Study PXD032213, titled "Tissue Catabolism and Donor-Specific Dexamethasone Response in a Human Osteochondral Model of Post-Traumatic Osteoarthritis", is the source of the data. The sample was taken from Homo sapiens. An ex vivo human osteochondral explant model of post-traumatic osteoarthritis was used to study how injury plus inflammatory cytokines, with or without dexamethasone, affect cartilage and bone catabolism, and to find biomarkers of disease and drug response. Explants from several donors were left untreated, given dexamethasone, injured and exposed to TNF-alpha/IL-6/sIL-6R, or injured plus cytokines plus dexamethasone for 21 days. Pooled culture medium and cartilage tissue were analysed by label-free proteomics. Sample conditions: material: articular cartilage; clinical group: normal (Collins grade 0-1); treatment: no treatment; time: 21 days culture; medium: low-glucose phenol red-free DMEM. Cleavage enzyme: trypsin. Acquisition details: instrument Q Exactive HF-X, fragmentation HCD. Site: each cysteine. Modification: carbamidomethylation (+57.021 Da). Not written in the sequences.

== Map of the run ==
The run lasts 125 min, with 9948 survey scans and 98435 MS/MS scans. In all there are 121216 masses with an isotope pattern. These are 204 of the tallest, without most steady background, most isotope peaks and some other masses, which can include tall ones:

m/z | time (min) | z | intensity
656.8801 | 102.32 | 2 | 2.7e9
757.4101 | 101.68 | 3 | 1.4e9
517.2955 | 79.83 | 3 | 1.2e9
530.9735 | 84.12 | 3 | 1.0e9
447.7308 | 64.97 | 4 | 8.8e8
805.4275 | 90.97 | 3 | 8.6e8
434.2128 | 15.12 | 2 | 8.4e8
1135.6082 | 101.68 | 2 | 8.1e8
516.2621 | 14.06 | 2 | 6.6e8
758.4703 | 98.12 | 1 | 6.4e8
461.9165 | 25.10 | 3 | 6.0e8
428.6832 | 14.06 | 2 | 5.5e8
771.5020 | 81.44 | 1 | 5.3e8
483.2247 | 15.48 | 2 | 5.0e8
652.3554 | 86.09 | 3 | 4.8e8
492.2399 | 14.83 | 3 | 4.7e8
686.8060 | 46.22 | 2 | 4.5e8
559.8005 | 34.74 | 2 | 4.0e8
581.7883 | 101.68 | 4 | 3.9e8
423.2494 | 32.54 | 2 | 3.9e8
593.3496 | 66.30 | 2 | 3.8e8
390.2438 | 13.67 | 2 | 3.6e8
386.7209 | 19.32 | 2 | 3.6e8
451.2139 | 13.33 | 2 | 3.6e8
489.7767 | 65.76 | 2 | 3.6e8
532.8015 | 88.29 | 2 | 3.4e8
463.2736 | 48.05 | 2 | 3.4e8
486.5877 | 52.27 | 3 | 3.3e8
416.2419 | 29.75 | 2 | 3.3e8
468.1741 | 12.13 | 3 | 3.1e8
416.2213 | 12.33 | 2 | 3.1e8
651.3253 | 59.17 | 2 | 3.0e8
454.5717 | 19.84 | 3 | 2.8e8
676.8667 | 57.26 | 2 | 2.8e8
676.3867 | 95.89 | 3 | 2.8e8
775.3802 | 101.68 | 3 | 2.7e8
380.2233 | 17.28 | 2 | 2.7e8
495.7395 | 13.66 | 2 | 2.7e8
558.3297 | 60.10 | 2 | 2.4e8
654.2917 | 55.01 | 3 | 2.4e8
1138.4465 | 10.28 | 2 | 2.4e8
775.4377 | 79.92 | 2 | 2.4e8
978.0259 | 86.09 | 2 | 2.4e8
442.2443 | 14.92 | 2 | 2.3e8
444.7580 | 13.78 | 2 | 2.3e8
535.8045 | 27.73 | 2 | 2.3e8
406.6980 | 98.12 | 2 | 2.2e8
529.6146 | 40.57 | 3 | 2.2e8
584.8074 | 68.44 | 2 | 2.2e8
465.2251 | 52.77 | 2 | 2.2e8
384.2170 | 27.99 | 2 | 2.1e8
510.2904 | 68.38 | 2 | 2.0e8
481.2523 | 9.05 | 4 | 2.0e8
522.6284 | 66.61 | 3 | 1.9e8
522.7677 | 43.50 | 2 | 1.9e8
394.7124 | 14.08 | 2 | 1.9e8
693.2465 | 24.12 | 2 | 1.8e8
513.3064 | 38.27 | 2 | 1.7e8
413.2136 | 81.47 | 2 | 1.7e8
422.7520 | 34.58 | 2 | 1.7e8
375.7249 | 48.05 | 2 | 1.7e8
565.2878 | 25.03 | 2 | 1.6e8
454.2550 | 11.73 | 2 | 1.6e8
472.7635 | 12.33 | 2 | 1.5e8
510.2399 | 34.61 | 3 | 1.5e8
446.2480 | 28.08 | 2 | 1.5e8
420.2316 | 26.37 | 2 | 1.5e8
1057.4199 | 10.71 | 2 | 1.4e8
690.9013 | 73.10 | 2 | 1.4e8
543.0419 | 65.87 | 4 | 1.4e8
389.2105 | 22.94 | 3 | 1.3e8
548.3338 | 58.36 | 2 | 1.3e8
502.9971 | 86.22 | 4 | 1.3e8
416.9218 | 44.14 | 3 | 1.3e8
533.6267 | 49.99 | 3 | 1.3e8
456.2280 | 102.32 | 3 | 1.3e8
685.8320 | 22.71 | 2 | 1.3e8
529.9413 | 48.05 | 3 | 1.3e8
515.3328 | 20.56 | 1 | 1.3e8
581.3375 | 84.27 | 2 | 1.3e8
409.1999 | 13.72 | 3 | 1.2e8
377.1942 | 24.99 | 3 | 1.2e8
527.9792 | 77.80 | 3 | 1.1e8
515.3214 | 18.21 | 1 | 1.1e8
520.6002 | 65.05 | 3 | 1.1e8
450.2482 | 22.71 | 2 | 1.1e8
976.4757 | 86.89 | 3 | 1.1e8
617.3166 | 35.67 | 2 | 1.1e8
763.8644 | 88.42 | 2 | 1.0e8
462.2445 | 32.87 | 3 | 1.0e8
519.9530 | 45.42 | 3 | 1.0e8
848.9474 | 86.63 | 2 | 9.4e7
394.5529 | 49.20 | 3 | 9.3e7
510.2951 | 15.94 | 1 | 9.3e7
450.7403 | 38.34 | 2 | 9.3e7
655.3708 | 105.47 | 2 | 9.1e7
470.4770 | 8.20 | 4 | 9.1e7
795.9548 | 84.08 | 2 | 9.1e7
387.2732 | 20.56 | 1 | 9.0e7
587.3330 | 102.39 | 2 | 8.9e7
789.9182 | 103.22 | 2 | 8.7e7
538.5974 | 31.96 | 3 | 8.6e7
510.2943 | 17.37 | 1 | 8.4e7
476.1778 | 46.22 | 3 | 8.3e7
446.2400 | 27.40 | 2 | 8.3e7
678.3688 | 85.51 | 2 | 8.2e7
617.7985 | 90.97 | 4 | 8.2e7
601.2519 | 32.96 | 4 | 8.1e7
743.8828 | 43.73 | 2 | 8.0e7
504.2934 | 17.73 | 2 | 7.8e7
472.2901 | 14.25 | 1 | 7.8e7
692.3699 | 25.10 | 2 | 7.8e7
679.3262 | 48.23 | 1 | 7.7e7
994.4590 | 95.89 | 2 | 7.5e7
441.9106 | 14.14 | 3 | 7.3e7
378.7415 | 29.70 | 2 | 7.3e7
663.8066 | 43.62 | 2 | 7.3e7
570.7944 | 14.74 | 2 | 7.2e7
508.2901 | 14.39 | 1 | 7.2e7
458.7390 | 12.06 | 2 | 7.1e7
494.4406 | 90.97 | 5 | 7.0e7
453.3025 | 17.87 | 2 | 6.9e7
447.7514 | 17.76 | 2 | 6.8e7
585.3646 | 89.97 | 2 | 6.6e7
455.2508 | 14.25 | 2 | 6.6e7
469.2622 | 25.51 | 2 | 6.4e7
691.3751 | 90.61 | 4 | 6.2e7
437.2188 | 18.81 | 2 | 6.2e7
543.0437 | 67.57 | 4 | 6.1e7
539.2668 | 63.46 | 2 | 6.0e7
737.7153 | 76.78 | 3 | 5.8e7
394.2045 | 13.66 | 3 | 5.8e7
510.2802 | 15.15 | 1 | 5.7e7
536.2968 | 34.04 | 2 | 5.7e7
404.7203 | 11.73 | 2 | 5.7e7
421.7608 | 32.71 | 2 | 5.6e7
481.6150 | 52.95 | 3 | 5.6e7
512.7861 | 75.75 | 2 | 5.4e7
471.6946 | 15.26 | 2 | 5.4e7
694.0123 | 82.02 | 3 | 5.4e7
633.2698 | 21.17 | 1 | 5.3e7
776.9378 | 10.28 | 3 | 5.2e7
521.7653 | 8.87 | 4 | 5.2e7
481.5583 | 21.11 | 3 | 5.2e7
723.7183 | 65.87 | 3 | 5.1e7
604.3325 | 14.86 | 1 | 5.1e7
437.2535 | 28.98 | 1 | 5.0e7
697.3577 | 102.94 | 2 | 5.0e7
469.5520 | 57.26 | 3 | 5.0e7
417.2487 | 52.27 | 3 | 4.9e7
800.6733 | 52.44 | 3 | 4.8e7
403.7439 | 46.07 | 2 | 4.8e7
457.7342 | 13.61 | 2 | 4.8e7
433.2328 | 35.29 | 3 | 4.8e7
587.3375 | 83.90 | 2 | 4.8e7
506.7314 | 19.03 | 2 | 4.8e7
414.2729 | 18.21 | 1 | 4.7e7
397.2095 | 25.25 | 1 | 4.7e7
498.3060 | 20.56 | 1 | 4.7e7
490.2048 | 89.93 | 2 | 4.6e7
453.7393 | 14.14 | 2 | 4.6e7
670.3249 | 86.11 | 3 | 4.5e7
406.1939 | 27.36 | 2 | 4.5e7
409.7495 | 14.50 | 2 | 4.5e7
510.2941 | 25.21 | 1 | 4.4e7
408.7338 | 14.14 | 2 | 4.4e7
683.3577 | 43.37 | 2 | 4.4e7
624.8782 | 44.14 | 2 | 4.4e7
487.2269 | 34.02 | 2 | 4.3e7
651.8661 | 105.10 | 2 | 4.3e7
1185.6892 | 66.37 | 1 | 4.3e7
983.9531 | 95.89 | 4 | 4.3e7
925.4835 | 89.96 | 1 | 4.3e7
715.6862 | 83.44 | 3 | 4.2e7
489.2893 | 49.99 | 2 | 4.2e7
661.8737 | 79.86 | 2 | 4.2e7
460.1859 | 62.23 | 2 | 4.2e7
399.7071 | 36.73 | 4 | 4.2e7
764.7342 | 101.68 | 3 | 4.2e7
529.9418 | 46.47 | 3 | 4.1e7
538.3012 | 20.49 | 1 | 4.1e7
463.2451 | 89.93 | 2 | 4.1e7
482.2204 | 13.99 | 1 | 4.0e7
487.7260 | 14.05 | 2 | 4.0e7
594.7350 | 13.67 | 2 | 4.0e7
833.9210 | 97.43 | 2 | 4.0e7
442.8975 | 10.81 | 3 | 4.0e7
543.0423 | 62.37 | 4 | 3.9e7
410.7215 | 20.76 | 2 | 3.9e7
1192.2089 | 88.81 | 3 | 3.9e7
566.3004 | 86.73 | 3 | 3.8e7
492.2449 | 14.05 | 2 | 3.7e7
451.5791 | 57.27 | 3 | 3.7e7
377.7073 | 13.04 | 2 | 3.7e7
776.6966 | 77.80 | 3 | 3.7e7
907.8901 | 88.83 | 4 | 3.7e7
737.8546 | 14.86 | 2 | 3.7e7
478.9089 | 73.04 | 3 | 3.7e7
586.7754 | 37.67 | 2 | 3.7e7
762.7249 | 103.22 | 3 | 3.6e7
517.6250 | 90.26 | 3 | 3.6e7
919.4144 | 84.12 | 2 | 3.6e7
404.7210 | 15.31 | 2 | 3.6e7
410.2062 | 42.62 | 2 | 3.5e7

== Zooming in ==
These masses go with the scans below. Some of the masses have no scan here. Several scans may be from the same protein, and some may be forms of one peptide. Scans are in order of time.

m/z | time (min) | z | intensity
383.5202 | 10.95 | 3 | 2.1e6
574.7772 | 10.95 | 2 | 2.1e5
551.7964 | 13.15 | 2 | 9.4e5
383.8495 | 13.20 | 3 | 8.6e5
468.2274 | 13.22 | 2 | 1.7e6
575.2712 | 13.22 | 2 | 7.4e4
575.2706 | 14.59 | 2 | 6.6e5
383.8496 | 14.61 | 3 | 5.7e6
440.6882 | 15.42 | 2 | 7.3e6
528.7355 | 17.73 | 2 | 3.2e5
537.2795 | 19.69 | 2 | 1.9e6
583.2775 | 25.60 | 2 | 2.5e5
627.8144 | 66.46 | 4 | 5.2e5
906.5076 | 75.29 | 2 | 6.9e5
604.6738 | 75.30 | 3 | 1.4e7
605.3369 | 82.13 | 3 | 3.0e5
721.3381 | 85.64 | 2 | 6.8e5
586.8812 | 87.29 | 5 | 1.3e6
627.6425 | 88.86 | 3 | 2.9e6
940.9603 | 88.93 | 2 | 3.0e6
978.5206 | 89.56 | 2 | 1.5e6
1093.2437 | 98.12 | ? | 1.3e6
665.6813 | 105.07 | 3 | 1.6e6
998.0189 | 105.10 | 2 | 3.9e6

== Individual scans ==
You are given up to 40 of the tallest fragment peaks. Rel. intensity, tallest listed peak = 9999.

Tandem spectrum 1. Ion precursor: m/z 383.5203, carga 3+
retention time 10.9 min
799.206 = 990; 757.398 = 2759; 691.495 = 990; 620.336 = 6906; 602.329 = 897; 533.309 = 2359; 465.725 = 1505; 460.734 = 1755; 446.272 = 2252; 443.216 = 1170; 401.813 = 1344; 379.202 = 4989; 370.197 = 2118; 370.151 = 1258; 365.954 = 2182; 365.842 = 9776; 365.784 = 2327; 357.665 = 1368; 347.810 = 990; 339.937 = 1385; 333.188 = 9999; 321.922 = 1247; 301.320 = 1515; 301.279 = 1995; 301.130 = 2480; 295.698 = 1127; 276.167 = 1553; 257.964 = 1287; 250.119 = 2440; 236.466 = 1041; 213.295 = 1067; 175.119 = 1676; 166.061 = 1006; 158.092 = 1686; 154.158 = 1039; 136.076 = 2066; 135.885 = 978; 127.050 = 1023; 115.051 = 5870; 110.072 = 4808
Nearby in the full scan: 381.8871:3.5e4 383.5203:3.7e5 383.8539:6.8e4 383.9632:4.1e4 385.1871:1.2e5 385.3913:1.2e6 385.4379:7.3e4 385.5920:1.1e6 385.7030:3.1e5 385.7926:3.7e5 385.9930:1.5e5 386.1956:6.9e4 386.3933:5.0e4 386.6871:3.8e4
Candidates: {"GGNYHSSLGTR": "99%"}
Protein: Sushi repeat-containing protein SRPX2 (SRPX2, O60687)
Explained peaks:
333.188,y3+
620.336,y6+
115.051,b2+
379.202,y7++
110.072,imm(H)
757.398,y7+
301.130,int. YH
533.309,y5+
446.272,y4+
370.197,y7-H2O++
136.076,imm(Y)
460.734,y8++
158.092,y1-NH3+
175.119,y1+
276.167,y2+
602.329,y6-H2O+

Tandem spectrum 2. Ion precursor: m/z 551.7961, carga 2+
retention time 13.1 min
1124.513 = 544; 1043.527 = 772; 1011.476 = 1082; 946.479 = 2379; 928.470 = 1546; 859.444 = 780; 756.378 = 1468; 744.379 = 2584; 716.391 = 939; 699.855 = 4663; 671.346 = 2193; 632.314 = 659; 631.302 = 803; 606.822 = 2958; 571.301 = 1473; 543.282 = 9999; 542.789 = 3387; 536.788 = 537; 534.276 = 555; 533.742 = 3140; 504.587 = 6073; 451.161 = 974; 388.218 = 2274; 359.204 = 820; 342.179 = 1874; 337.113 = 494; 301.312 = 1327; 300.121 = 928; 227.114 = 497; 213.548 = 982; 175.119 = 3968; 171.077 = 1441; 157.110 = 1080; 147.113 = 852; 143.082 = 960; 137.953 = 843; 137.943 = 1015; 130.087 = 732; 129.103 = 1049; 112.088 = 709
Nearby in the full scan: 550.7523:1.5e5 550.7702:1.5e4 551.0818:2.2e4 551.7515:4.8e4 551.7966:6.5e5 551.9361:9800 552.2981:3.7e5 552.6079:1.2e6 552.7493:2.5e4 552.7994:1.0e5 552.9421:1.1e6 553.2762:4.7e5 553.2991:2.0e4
Candidates: {"RSVQCLPSR": "99%"}
Protein: Sushi repeat-containing protein SRPX2 (SRPX2, O60687)
Explained peaks:
543.282,parent-NH3++
175.119,y1+
542.789,parent-H2O++
744.379,b6+
946.479,y8+
342.179,y3-NH3+
928.470,b8+
157.110,y1-H2O+
716.391,a6+
359.204,y3+
631.302,b5+
859.444,y7+
112.088,imm(R-NH3)
632.314,y5+
227.114,b2-NH3+

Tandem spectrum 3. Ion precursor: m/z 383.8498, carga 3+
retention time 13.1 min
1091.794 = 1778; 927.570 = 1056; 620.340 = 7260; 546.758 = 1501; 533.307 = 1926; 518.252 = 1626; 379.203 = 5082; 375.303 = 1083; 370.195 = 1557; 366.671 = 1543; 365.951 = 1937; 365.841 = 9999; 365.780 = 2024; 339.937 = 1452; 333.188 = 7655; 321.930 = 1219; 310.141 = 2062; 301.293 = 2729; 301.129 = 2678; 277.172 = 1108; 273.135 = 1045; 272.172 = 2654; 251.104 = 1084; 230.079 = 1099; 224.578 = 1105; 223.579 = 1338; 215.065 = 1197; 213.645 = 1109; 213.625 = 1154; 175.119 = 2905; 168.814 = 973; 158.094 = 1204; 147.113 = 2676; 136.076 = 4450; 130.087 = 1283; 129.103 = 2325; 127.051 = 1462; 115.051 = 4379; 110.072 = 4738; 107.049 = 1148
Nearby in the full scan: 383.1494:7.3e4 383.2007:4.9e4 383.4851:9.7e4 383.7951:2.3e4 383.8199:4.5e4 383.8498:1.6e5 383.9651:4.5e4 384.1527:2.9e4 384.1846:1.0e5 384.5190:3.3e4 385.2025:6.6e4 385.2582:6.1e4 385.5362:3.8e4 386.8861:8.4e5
Relative to scan 1, this peptide measures about 0.99 Da heavier. Shared peaks include that scan's b2+, y1+, y3+, y5+, y6+ and y7++.
Candidates: {"GGN[Deamidated]YHSSLGTR": "99%"}
Protein: Sushi repeat-containing protein SRPX2 (SRPX2, O60687)
Explained peaks:
333.188,y3+
620.340,y6+
379.203,y7++
110.072,imm(H)
136.076,imm(Y)
115.051,b2+
175.119,y1+
301.129,int. YH
533.307,y5+
518.252,y9++
370.195,y7-H2O++
546.758,y10++
158.094,y1-NH3+
230.079,b3+
273.135,int. YH-CO

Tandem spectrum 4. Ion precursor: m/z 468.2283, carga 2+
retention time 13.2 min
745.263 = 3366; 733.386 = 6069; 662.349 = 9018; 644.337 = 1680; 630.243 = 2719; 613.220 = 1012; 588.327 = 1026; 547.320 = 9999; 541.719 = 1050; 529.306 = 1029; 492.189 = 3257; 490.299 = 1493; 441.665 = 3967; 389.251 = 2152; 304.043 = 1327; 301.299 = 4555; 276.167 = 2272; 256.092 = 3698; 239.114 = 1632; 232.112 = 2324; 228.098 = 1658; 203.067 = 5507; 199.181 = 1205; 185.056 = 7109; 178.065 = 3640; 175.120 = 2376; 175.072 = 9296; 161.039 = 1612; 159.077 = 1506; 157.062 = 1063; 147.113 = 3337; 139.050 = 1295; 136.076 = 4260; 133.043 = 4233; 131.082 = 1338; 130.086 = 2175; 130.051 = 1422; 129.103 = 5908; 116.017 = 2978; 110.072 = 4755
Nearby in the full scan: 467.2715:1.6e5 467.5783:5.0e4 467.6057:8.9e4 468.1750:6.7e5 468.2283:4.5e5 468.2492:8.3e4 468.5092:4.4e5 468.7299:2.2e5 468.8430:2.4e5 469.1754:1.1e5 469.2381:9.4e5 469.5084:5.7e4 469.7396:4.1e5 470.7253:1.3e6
Candidates: {"DSADGTITR": "99%"}
Protein: Sushi repeat-containing protein SRPX2 (SRPX2, O60687)
Explained peaks:
547.320,y5+
175.072,a2+
662.349,y6+
185.056,b2-H2O+
733.386,y7+
203.067,b2+
256.092,b3-H2O+
175.120,y1+
276.167,y2+
389.251,y3+
644.337,y6-H2O+
159.077,int. SA
490.299,y4+
131.082,int. SA-CO
529.306,y5-H2O+

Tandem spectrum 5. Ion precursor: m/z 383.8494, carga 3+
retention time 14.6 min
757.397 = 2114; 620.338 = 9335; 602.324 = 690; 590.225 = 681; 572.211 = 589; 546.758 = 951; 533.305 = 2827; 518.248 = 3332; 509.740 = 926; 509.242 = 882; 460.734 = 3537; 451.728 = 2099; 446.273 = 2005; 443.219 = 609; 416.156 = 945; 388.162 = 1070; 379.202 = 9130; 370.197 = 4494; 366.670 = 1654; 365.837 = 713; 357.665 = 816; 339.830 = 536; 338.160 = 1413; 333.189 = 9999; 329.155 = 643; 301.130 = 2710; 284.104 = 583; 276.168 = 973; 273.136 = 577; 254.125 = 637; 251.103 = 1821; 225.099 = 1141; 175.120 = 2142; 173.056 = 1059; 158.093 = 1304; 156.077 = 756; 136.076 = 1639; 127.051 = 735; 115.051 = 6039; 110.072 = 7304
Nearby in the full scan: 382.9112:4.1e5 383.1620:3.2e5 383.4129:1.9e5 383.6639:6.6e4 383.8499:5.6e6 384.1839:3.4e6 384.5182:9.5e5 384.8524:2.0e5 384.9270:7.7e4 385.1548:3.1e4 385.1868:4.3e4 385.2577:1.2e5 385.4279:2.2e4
The same precursor as scan 3. The peaks in common include scan 3's b2+, y1+, y3+, y5+, y6+, y7++, y9++ and y10++.
Candidates: {"GGN[Deamidated]YHSSLGTR": "99%"}
Protein: Sushi repeat-containing protein SRPX2 (SRPX2, O60687)
Explained peaks:
333.189,y3+
620.338,y6+
379.202,y7++
110.072,imm(H)
115.051,b2+
370.197,y7-H2O++
460.734,y8++
518.248,y9++
533.305,y5+
301.130,int. YH
175.120,y1+
757.397,y7+
451.728,y8-H2O++
446.273,y4+
136.076,imm(Y)
158.093,y1-NH3+
225.099,int. HS
388.162,int. YHS
173.056,int. GN[Deamidated]
276.168,y2+
546.758,y10++
416.156,int. N[Deamidated]YH
509.740,y9-NH3++
509.242,y9-H2O++
602.324,y6-H2O+
273.136,int. YH-CO

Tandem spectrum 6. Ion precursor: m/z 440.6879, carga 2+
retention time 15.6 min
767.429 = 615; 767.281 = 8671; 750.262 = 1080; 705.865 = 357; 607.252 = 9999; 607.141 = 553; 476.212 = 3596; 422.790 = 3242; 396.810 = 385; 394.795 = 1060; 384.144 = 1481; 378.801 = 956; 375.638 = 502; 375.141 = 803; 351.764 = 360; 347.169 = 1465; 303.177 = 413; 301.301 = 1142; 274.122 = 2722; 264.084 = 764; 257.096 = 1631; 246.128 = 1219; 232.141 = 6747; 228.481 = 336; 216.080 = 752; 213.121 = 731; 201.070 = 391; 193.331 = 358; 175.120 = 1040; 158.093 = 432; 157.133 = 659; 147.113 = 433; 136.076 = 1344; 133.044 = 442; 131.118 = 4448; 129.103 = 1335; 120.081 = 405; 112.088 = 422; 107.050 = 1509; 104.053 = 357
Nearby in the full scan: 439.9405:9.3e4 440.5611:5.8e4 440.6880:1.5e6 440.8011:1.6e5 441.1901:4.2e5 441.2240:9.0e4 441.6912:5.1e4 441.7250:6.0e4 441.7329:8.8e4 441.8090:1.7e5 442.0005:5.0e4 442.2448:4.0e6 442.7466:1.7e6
Candidates: {"ICMEDGR": "99%"}
Protein: Sushi repeat-containing protein SRPX2 (SRPX2, O60687)
Explained peaks:
607.252,y5+
767.281,y6+
232.141,y2+
476.212,y4+
274.122,b2+
384.144,y6++
347.169,y3+
246.128,a2+
750.262,y6-NH3+
175.120,y1+
375.141,y6-H2O++
375.638,y6-NH3++
133.044,imm(C(cam))
158.093,y1-NH3+
112.088,imm(R-NH3)
104.053,imm(M)

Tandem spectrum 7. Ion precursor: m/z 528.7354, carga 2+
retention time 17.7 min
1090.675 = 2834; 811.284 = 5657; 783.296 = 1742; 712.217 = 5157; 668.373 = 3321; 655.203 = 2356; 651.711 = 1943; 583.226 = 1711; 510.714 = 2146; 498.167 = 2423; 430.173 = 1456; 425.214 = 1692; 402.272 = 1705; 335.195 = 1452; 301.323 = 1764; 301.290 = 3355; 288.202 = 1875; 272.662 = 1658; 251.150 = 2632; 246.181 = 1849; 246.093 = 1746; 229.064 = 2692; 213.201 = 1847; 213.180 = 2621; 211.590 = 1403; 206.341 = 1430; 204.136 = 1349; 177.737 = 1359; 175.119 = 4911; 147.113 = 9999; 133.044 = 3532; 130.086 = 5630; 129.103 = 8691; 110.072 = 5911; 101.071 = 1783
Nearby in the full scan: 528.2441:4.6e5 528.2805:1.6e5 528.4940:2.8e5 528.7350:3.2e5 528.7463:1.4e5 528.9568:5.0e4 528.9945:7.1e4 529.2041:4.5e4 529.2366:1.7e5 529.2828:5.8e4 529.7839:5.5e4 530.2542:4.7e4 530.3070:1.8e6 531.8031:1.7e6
Candidates: {"MN[Ammonia-loss]CHEGVVK": "70%", "other": "30%"}
Protein: Ribonuclease 4 (RNASE4, P34096), if the peptide is right
Explained peaks:
147.113,y1+
129.103,y1-H2O+
110.072,imm(H)
811.284,b7+
130.086,y1-NH3+
712.217,b6+
133.044,imm(C(cam))
668.373,y6+
229.064,b2+
246.181,y2+
783.296,a7+
402.272,y4+

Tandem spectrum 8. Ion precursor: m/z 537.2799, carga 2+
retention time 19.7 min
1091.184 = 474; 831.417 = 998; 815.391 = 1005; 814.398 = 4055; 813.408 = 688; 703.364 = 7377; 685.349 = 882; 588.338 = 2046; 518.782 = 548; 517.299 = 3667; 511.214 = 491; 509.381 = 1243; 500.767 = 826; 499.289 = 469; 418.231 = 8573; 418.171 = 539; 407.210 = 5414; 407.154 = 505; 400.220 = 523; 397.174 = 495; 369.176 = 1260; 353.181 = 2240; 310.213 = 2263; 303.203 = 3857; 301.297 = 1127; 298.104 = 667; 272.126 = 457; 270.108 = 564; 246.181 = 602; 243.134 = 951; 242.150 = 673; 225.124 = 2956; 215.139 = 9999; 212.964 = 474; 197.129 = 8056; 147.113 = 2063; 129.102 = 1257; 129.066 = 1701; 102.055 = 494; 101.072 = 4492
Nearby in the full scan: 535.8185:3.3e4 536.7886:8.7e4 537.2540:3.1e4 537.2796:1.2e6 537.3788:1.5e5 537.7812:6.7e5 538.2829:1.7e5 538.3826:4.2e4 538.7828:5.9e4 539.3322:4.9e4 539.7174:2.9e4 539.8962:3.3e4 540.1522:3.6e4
Candidates: {"EIQN[Deamidated]AVN[Deamidated]GVK": "99%"}
Protein: Clusterin (CLU, P10909)
Explained peaks:
215.139,a2+
418.231,y4+
703.364,y7+
101.072,imm(Q)
814.398,y8-NH3+
303.203,y3+
517.299,y5+
225.124,b2-H2O+
353.181,b3-H2O+
147.113,y1+
588.338,y6+
129.102,y1-H2O+
831.417,y8+
243.134,b2+
242.150,int. IQ
246.181,y2+
400.220,y4-H2O+
102.055,a1+
272.126,int. VN[Deamidated]G

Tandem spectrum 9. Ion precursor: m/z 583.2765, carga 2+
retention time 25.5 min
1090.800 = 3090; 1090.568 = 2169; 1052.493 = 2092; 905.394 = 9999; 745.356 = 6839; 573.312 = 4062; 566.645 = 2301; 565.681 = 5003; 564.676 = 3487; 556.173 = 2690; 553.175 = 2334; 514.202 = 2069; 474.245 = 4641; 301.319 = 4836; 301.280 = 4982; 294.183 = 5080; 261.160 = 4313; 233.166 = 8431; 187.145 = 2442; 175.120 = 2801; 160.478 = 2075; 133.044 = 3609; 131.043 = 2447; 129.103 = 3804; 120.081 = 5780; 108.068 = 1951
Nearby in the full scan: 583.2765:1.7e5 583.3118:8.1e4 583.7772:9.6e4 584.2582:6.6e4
Candidates: {"IFCGDVGQNR": "99%"}
Protein: HHIP-like protein 2 (HHIPL2, Q6UWX4)
Explained peaks:
905.394,y8+
233.166,a2+
745.356,y7+
120.081,imm(F)
474.245,y4+
261.160,b2+
573.312,y5+
133.044,imm(C(cam))
175.120,y1+

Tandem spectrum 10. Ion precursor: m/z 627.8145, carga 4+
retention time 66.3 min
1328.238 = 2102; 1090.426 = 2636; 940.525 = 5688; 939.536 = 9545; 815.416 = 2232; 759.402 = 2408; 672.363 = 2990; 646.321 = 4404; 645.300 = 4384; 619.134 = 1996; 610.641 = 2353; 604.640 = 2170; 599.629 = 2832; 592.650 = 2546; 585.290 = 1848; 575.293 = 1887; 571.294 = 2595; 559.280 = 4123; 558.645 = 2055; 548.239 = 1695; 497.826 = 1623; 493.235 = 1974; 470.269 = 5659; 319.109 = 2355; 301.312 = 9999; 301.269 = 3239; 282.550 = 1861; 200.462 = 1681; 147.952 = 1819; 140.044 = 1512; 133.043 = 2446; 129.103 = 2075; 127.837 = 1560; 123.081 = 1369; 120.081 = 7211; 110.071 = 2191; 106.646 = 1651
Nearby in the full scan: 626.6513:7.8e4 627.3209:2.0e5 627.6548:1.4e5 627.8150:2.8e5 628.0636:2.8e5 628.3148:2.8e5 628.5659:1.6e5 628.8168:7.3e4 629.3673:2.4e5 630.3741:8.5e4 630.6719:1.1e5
Candidates: {"KQDLCLGSTTSCAFPGLISTHSK": "60%", "other": "40%"}
Protein: HHIP-like protein 2 (HHIPL2, Q6UWX4), if the peptide is right
Explained peaks:
939.536,y9+
120.081,imm(F)
470.269,y9++
645.300,b5+
559.280,y5+
672.363,y6+
133.043,imm(C(cam))
319.109,int. SCA
815.416,b7+
110.071,imm(H)
129.103,y1-H2O+
493.235,b9-H2O++

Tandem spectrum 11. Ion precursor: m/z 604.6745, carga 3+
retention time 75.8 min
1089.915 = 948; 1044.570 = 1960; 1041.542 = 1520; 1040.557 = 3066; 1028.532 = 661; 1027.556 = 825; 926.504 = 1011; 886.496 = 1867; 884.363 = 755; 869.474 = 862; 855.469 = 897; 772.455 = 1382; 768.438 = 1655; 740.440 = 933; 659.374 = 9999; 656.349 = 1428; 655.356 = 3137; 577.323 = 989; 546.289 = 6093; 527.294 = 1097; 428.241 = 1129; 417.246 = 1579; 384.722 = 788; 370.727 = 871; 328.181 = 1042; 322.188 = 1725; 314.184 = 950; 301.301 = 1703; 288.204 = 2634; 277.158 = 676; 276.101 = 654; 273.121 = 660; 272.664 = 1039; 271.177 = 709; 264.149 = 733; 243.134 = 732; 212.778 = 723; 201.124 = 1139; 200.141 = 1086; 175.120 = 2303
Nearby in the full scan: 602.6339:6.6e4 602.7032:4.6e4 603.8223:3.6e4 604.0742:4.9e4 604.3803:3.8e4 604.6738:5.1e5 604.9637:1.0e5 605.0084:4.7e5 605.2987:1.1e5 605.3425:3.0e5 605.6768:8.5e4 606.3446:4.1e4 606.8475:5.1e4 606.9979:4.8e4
Candidates: {"IREQQLSANIIEELR": "99%"}
Protein: Sushi repeat-containing protein SRPX2 (SRPX2, O60687)
Explained peaks:
659.374,y5+
546.289,y4+
655.356,b5+
1040.557,b9+
288.204,y2+
175.120,y1+
1044.570,y9+
886.496,y7+
768.438,b6+
417.246,y3+
772.455,y6+
201.124,int. LS
428.241,b7++
527.294,b4+
328.181,b5++
926.504,b8+
577.323,b10++
740.440,a6+
855.469,b7+
869.474,y7-NH3+
1027.556,y9-NH3+
384.722,b6++
264.149,b4++
243.134,int. IE
271.177,y2-NH3+
273.121,int. SAN

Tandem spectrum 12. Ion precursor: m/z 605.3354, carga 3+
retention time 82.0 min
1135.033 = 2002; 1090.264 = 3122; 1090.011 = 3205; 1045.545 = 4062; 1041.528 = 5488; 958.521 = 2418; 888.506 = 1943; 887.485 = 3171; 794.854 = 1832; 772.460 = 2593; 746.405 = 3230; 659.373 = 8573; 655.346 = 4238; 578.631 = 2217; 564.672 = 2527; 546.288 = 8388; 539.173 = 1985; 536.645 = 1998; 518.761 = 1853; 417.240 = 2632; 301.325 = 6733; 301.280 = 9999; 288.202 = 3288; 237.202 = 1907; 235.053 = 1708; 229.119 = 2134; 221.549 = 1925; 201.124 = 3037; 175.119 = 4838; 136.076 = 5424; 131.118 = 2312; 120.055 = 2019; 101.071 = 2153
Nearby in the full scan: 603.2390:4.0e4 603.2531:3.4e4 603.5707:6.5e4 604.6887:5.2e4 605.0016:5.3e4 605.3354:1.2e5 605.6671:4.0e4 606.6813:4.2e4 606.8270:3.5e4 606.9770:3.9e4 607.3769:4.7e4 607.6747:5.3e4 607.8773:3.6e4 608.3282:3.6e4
Candidates: {"IREQQLSAN[Deamidated]IIEELR at M+1": "90%"}
Protein: Sushi repeat-containing protein SRPX2 (SRPX2, O60687)
Explained peaks:
659.373,y5+
546.288,y4+
1041.528,b9+
175.119,y1+
655.346,b5+
1045.545,y9+
288.202,y2+
887.485,y7+
201.124,int. LS
417.240,y3+
772.460,y6+
958.521,y8+
101.071,imm(Q)
229.119,int. N[Deamidated]I

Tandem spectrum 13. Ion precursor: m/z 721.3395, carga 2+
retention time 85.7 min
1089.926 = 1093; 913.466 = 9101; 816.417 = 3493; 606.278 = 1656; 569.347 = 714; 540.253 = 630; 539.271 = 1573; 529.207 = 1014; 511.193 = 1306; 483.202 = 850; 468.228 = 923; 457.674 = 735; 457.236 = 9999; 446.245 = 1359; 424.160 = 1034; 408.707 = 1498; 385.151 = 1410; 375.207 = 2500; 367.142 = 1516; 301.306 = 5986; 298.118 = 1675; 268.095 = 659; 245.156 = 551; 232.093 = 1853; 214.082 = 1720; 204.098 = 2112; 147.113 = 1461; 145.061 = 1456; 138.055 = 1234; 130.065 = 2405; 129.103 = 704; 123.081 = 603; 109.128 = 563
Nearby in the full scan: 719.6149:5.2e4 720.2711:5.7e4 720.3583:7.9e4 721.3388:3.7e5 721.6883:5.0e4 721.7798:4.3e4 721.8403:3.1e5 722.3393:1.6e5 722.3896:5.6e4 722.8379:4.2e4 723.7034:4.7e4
Candidates: {"[Gln->pyro-Glu]-QWSGSPPICAPMK": "99%"}
Protein: Sushi repeat-containing protein SRPX2 (SRPX2, O60687)
Explained peaks:
457.236,y8++
913.466,y8+
816.417,y7+
375.207,y3+
232.093,int. SGS
214.082,int. SGS-H2O
298.118,b2+
606.278,y5+
367.142,b3-H2O+
408.707,y7++
147.113,y1+
145.061,int. SG
385.151,b3+
446.245,y4+
511.193,b5-H2O+
424.160,b4-H2O+
529.207,b5+
468.228,int. PPIC
129.103,y1-H2O+

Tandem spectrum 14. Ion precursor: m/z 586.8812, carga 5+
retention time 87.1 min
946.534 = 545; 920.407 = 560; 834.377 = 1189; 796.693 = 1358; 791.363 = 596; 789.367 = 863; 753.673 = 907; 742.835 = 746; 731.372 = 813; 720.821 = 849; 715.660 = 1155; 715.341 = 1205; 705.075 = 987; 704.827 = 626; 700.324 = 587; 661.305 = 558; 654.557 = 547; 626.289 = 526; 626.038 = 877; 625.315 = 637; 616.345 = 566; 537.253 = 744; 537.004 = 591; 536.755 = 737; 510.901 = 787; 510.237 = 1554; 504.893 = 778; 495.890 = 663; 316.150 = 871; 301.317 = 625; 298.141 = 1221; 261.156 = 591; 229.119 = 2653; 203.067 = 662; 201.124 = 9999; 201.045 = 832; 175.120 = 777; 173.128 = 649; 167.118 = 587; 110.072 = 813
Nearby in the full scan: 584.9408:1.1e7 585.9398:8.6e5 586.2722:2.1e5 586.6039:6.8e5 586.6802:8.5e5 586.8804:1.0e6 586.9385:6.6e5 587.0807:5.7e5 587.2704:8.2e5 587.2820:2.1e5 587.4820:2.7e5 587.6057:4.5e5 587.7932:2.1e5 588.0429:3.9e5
Candidates: {"IDSLLEN[Deamidated]DRQQTHMLDVMQDHFSR at M+1": "70%", "IDSLLENDRQ[Deamidated]QTHMLDVMQDHFSR at M+1": "20%"}
Protein: Clusterin (CLU, P10909)
Explained peaks (top candidate):
201.124,a2+
229.119,b2+
510.237,y8++
796.693,y19+++
298.141,b3-H2O+
715.341,y17+++
834.377,y20+++
753.673,y18+++
316.150,b3+
789.367,y6+
110.072,imm(H)
175.120,y1+
203.067,int. DS
920.407,y7+
661.305,y5+

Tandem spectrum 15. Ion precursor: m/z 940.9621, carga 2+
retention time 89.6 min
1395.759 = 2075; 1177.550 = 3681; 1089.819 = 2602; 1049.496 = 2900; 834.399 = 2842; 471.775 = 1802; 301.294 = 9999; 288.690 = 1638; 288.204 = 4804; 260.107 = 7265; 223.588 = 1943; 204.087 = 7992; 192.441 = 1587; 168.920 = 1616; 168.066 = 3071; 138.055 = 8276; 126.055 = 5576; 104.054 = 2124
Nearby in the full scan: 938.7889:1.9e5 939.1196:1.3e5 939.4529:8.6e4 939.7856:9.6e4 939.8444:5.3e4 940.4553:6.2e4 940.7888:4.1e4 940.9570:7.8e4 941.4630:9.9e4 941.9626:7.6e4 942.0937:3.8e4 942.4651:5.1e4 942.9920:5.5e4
Candidates: {"MQISMLQQSTCGLDLR": "90%"}
Protein: Sushi repeat-containing protein SRPX2 (SRPX2, O60687)
Explained peaks:
260.107,b2+
288.204,y2+
1177.550,y10+
1049.496,y9+
834.399,y7+
104.054,imm(M)

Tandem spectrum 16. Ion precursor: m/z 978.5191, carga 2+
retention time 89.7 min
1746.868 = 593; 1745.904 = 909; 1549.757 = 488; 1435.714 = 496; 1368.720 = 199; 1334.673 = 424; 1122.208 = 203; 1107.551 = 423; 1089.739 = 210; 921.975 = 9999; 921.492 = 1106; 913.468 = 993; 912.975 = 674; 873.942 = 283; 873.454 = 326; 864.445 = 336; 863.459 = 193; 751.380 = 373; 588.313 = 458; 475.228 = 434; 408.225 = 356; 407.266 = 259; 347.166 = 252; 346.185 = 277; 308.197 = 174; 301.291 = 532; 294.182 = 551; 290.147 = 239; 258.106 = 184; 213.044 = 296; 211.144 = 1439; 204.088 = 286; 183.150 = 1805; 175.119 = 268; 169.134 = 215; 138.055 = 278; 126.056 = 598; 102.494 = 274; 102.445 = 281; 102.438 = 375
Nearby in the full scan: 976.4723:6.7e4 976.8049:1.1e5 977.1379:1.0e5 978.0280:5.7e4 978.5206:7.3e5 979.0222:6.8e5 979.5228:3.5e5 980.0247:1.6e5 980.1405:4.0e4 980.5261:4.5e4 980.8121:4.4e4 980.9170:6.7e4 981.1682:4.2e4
Candidates: {"IPPCKGITEETQKALDR": "90%"}
Protein: Mediator of RNA polymerase II transcription subunit 14 (MED14, O60244)
Explained peaks:
921.975,y16++
183.150,a2+
211.144,b2+
913.468,y16-NH3++
1745.904,y15+
912.975,y16-H2O++
1107.551,b10-H2O+
864.445,y15-H2O++
873.454,y15++
175.119,y1+
290.147,y2+
308.197,b3+

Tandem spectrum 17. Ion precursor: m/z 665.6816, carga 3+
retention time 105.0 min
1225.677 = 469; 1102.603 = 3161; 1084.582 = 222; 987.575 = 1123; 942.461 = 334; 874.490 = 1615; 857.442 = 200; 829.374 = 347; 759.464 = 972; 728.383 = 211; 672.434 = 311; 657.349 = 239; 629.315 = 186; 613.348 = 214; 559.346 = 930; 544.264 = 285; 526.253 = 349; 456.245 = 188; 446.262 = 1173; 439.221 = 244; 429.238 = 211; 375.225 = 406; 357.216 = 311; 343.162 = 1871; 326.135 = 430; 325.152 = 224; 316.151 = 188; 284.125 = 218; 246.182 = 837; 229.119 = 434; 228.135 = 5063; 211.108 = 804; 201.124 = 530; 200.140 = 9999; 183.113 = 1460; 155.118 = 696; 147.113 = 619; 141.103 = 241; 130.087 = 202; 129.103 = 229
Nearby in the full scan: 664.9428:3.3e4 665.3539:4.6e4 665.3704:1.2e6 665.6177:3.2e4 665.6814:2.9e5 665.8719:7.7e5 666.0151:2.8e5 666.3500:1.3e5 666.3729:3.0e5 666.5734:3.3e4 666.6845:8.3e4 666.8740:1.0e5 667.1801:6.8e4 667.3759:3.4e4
Candidates: {"INVNVNSAAGLLDQFYEK": "90%"}
Protein: Sushi repeat-containing protein SRPX2 (SRPX2, O60687)
Explained peaks:
200.140,a2+
228.135,b2+
211.108,b2-NH3+
147.113,y1+
201.124,int. LD-CO
229.119,int. LD
829.374,y6+
942.461,y7+
439.221,y3+
129.103,y1-H2O+
130.087,y1-NH3+
Further peaks fit a co-eluting peptide: NLDLDSIIAEVK (2+, m/z 665.37): y2+ 246.182, b3+ 343.162, y3+ 375.225, y4+ 446.262, b4+ 456.245, y5+ 559.346, y6+ 672.434, y7+ 759.464, y8+ 874.490, y9+ 987.575, y10+ 1102.603

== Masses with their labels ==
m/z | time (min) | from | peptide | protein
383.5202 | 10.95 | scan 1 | GGNYHSSLGTR | SRPX2
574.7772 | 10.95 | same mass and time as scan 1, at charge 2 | GGNYHSSLGTR | SRPX2
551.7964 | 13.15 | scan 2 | RSVQCLPSR | SRPX2
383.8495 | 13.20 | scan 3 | GGN[Deamidated]YHSSLGTR | SRPX2
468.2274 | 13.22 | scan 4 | DSADGTITR | SRPX2
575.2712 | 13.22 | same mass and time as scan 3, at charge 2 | GGN[Deamidated]YHSSLGTR | SRPX2
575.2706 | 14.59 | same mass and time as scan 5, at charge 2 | GGN[Deamidated]YHSSLGTR | SRPX2
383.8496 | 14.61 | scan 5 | GGN[Deamidated]YHSSLGTR | SRPX2
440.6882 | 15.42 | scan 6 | ICMEDGR | SRPX2
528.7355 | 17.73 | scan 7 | MN[Ammonia-loss]CHEGVVK (uncertain) | RNASE4, if the peptide is right
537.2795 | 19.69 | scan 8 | EIQN[Deamidated]AVN[Deamidated]GVK | CLU
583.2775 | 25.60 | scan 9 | IFCGDVGQNR | HHIPL2
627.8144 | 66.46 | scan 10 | KQDLCLGSTTSCAFPGLISTHSK (uncertain) | HHIPL2, if the peptide is right
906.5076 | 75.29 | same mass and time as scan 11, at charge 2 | IREQQLSANIIEELR | SRPX2
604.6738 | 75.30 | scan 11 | IREQQLSANIIEELR | SRPX2
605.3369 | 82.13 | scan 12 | IREQQLSAN[Deamidated]IIEELR at M+1 | SRPX2
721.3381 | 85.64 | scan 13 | [Gln->pyro-Glu]-QWSGSPPICAPMK | SRPX2
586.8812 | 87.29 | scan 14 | IDSLLEN[Deamidated]DRQQTHMLDVMQDHFSR at M+1 (uncertain) | CLU
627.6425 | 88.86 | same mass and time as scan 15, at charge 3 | MQISMLQQSTCGLDLR | SRPX2
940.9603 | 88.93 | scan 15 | MQISMLQQSTCGLDLR | SRPX2
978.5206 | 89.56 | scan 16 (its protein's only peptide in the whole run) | IPPCKGITEETQKALDR | MED14 (rests on one peptide)
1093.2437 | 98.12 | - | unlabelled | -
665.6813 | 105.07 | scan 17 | INVNVNSAAGLLDQFYEK | SRPX2
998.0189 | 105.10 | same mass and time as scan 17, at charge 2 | INVNVNSAAGLLDQFYEK | SRPX2

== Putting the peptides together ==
- Scans 1, 2, 3, 4, 5, 6, 11, 12, 13, 15 and 17: 8 peptides of Sushi repeat-containing protein SRPX2 (SRPX2, O60687). These scans cover residues 76-86, 101-109, 162-168, 212-220, 311-341, 359-374 and 392-406 of its 465 residues.
- Scans 8 and 14: 2 peptides of Clusterin (CLU, P10909). These scans cover residues 45-54 and 159-182 of its 449 residues.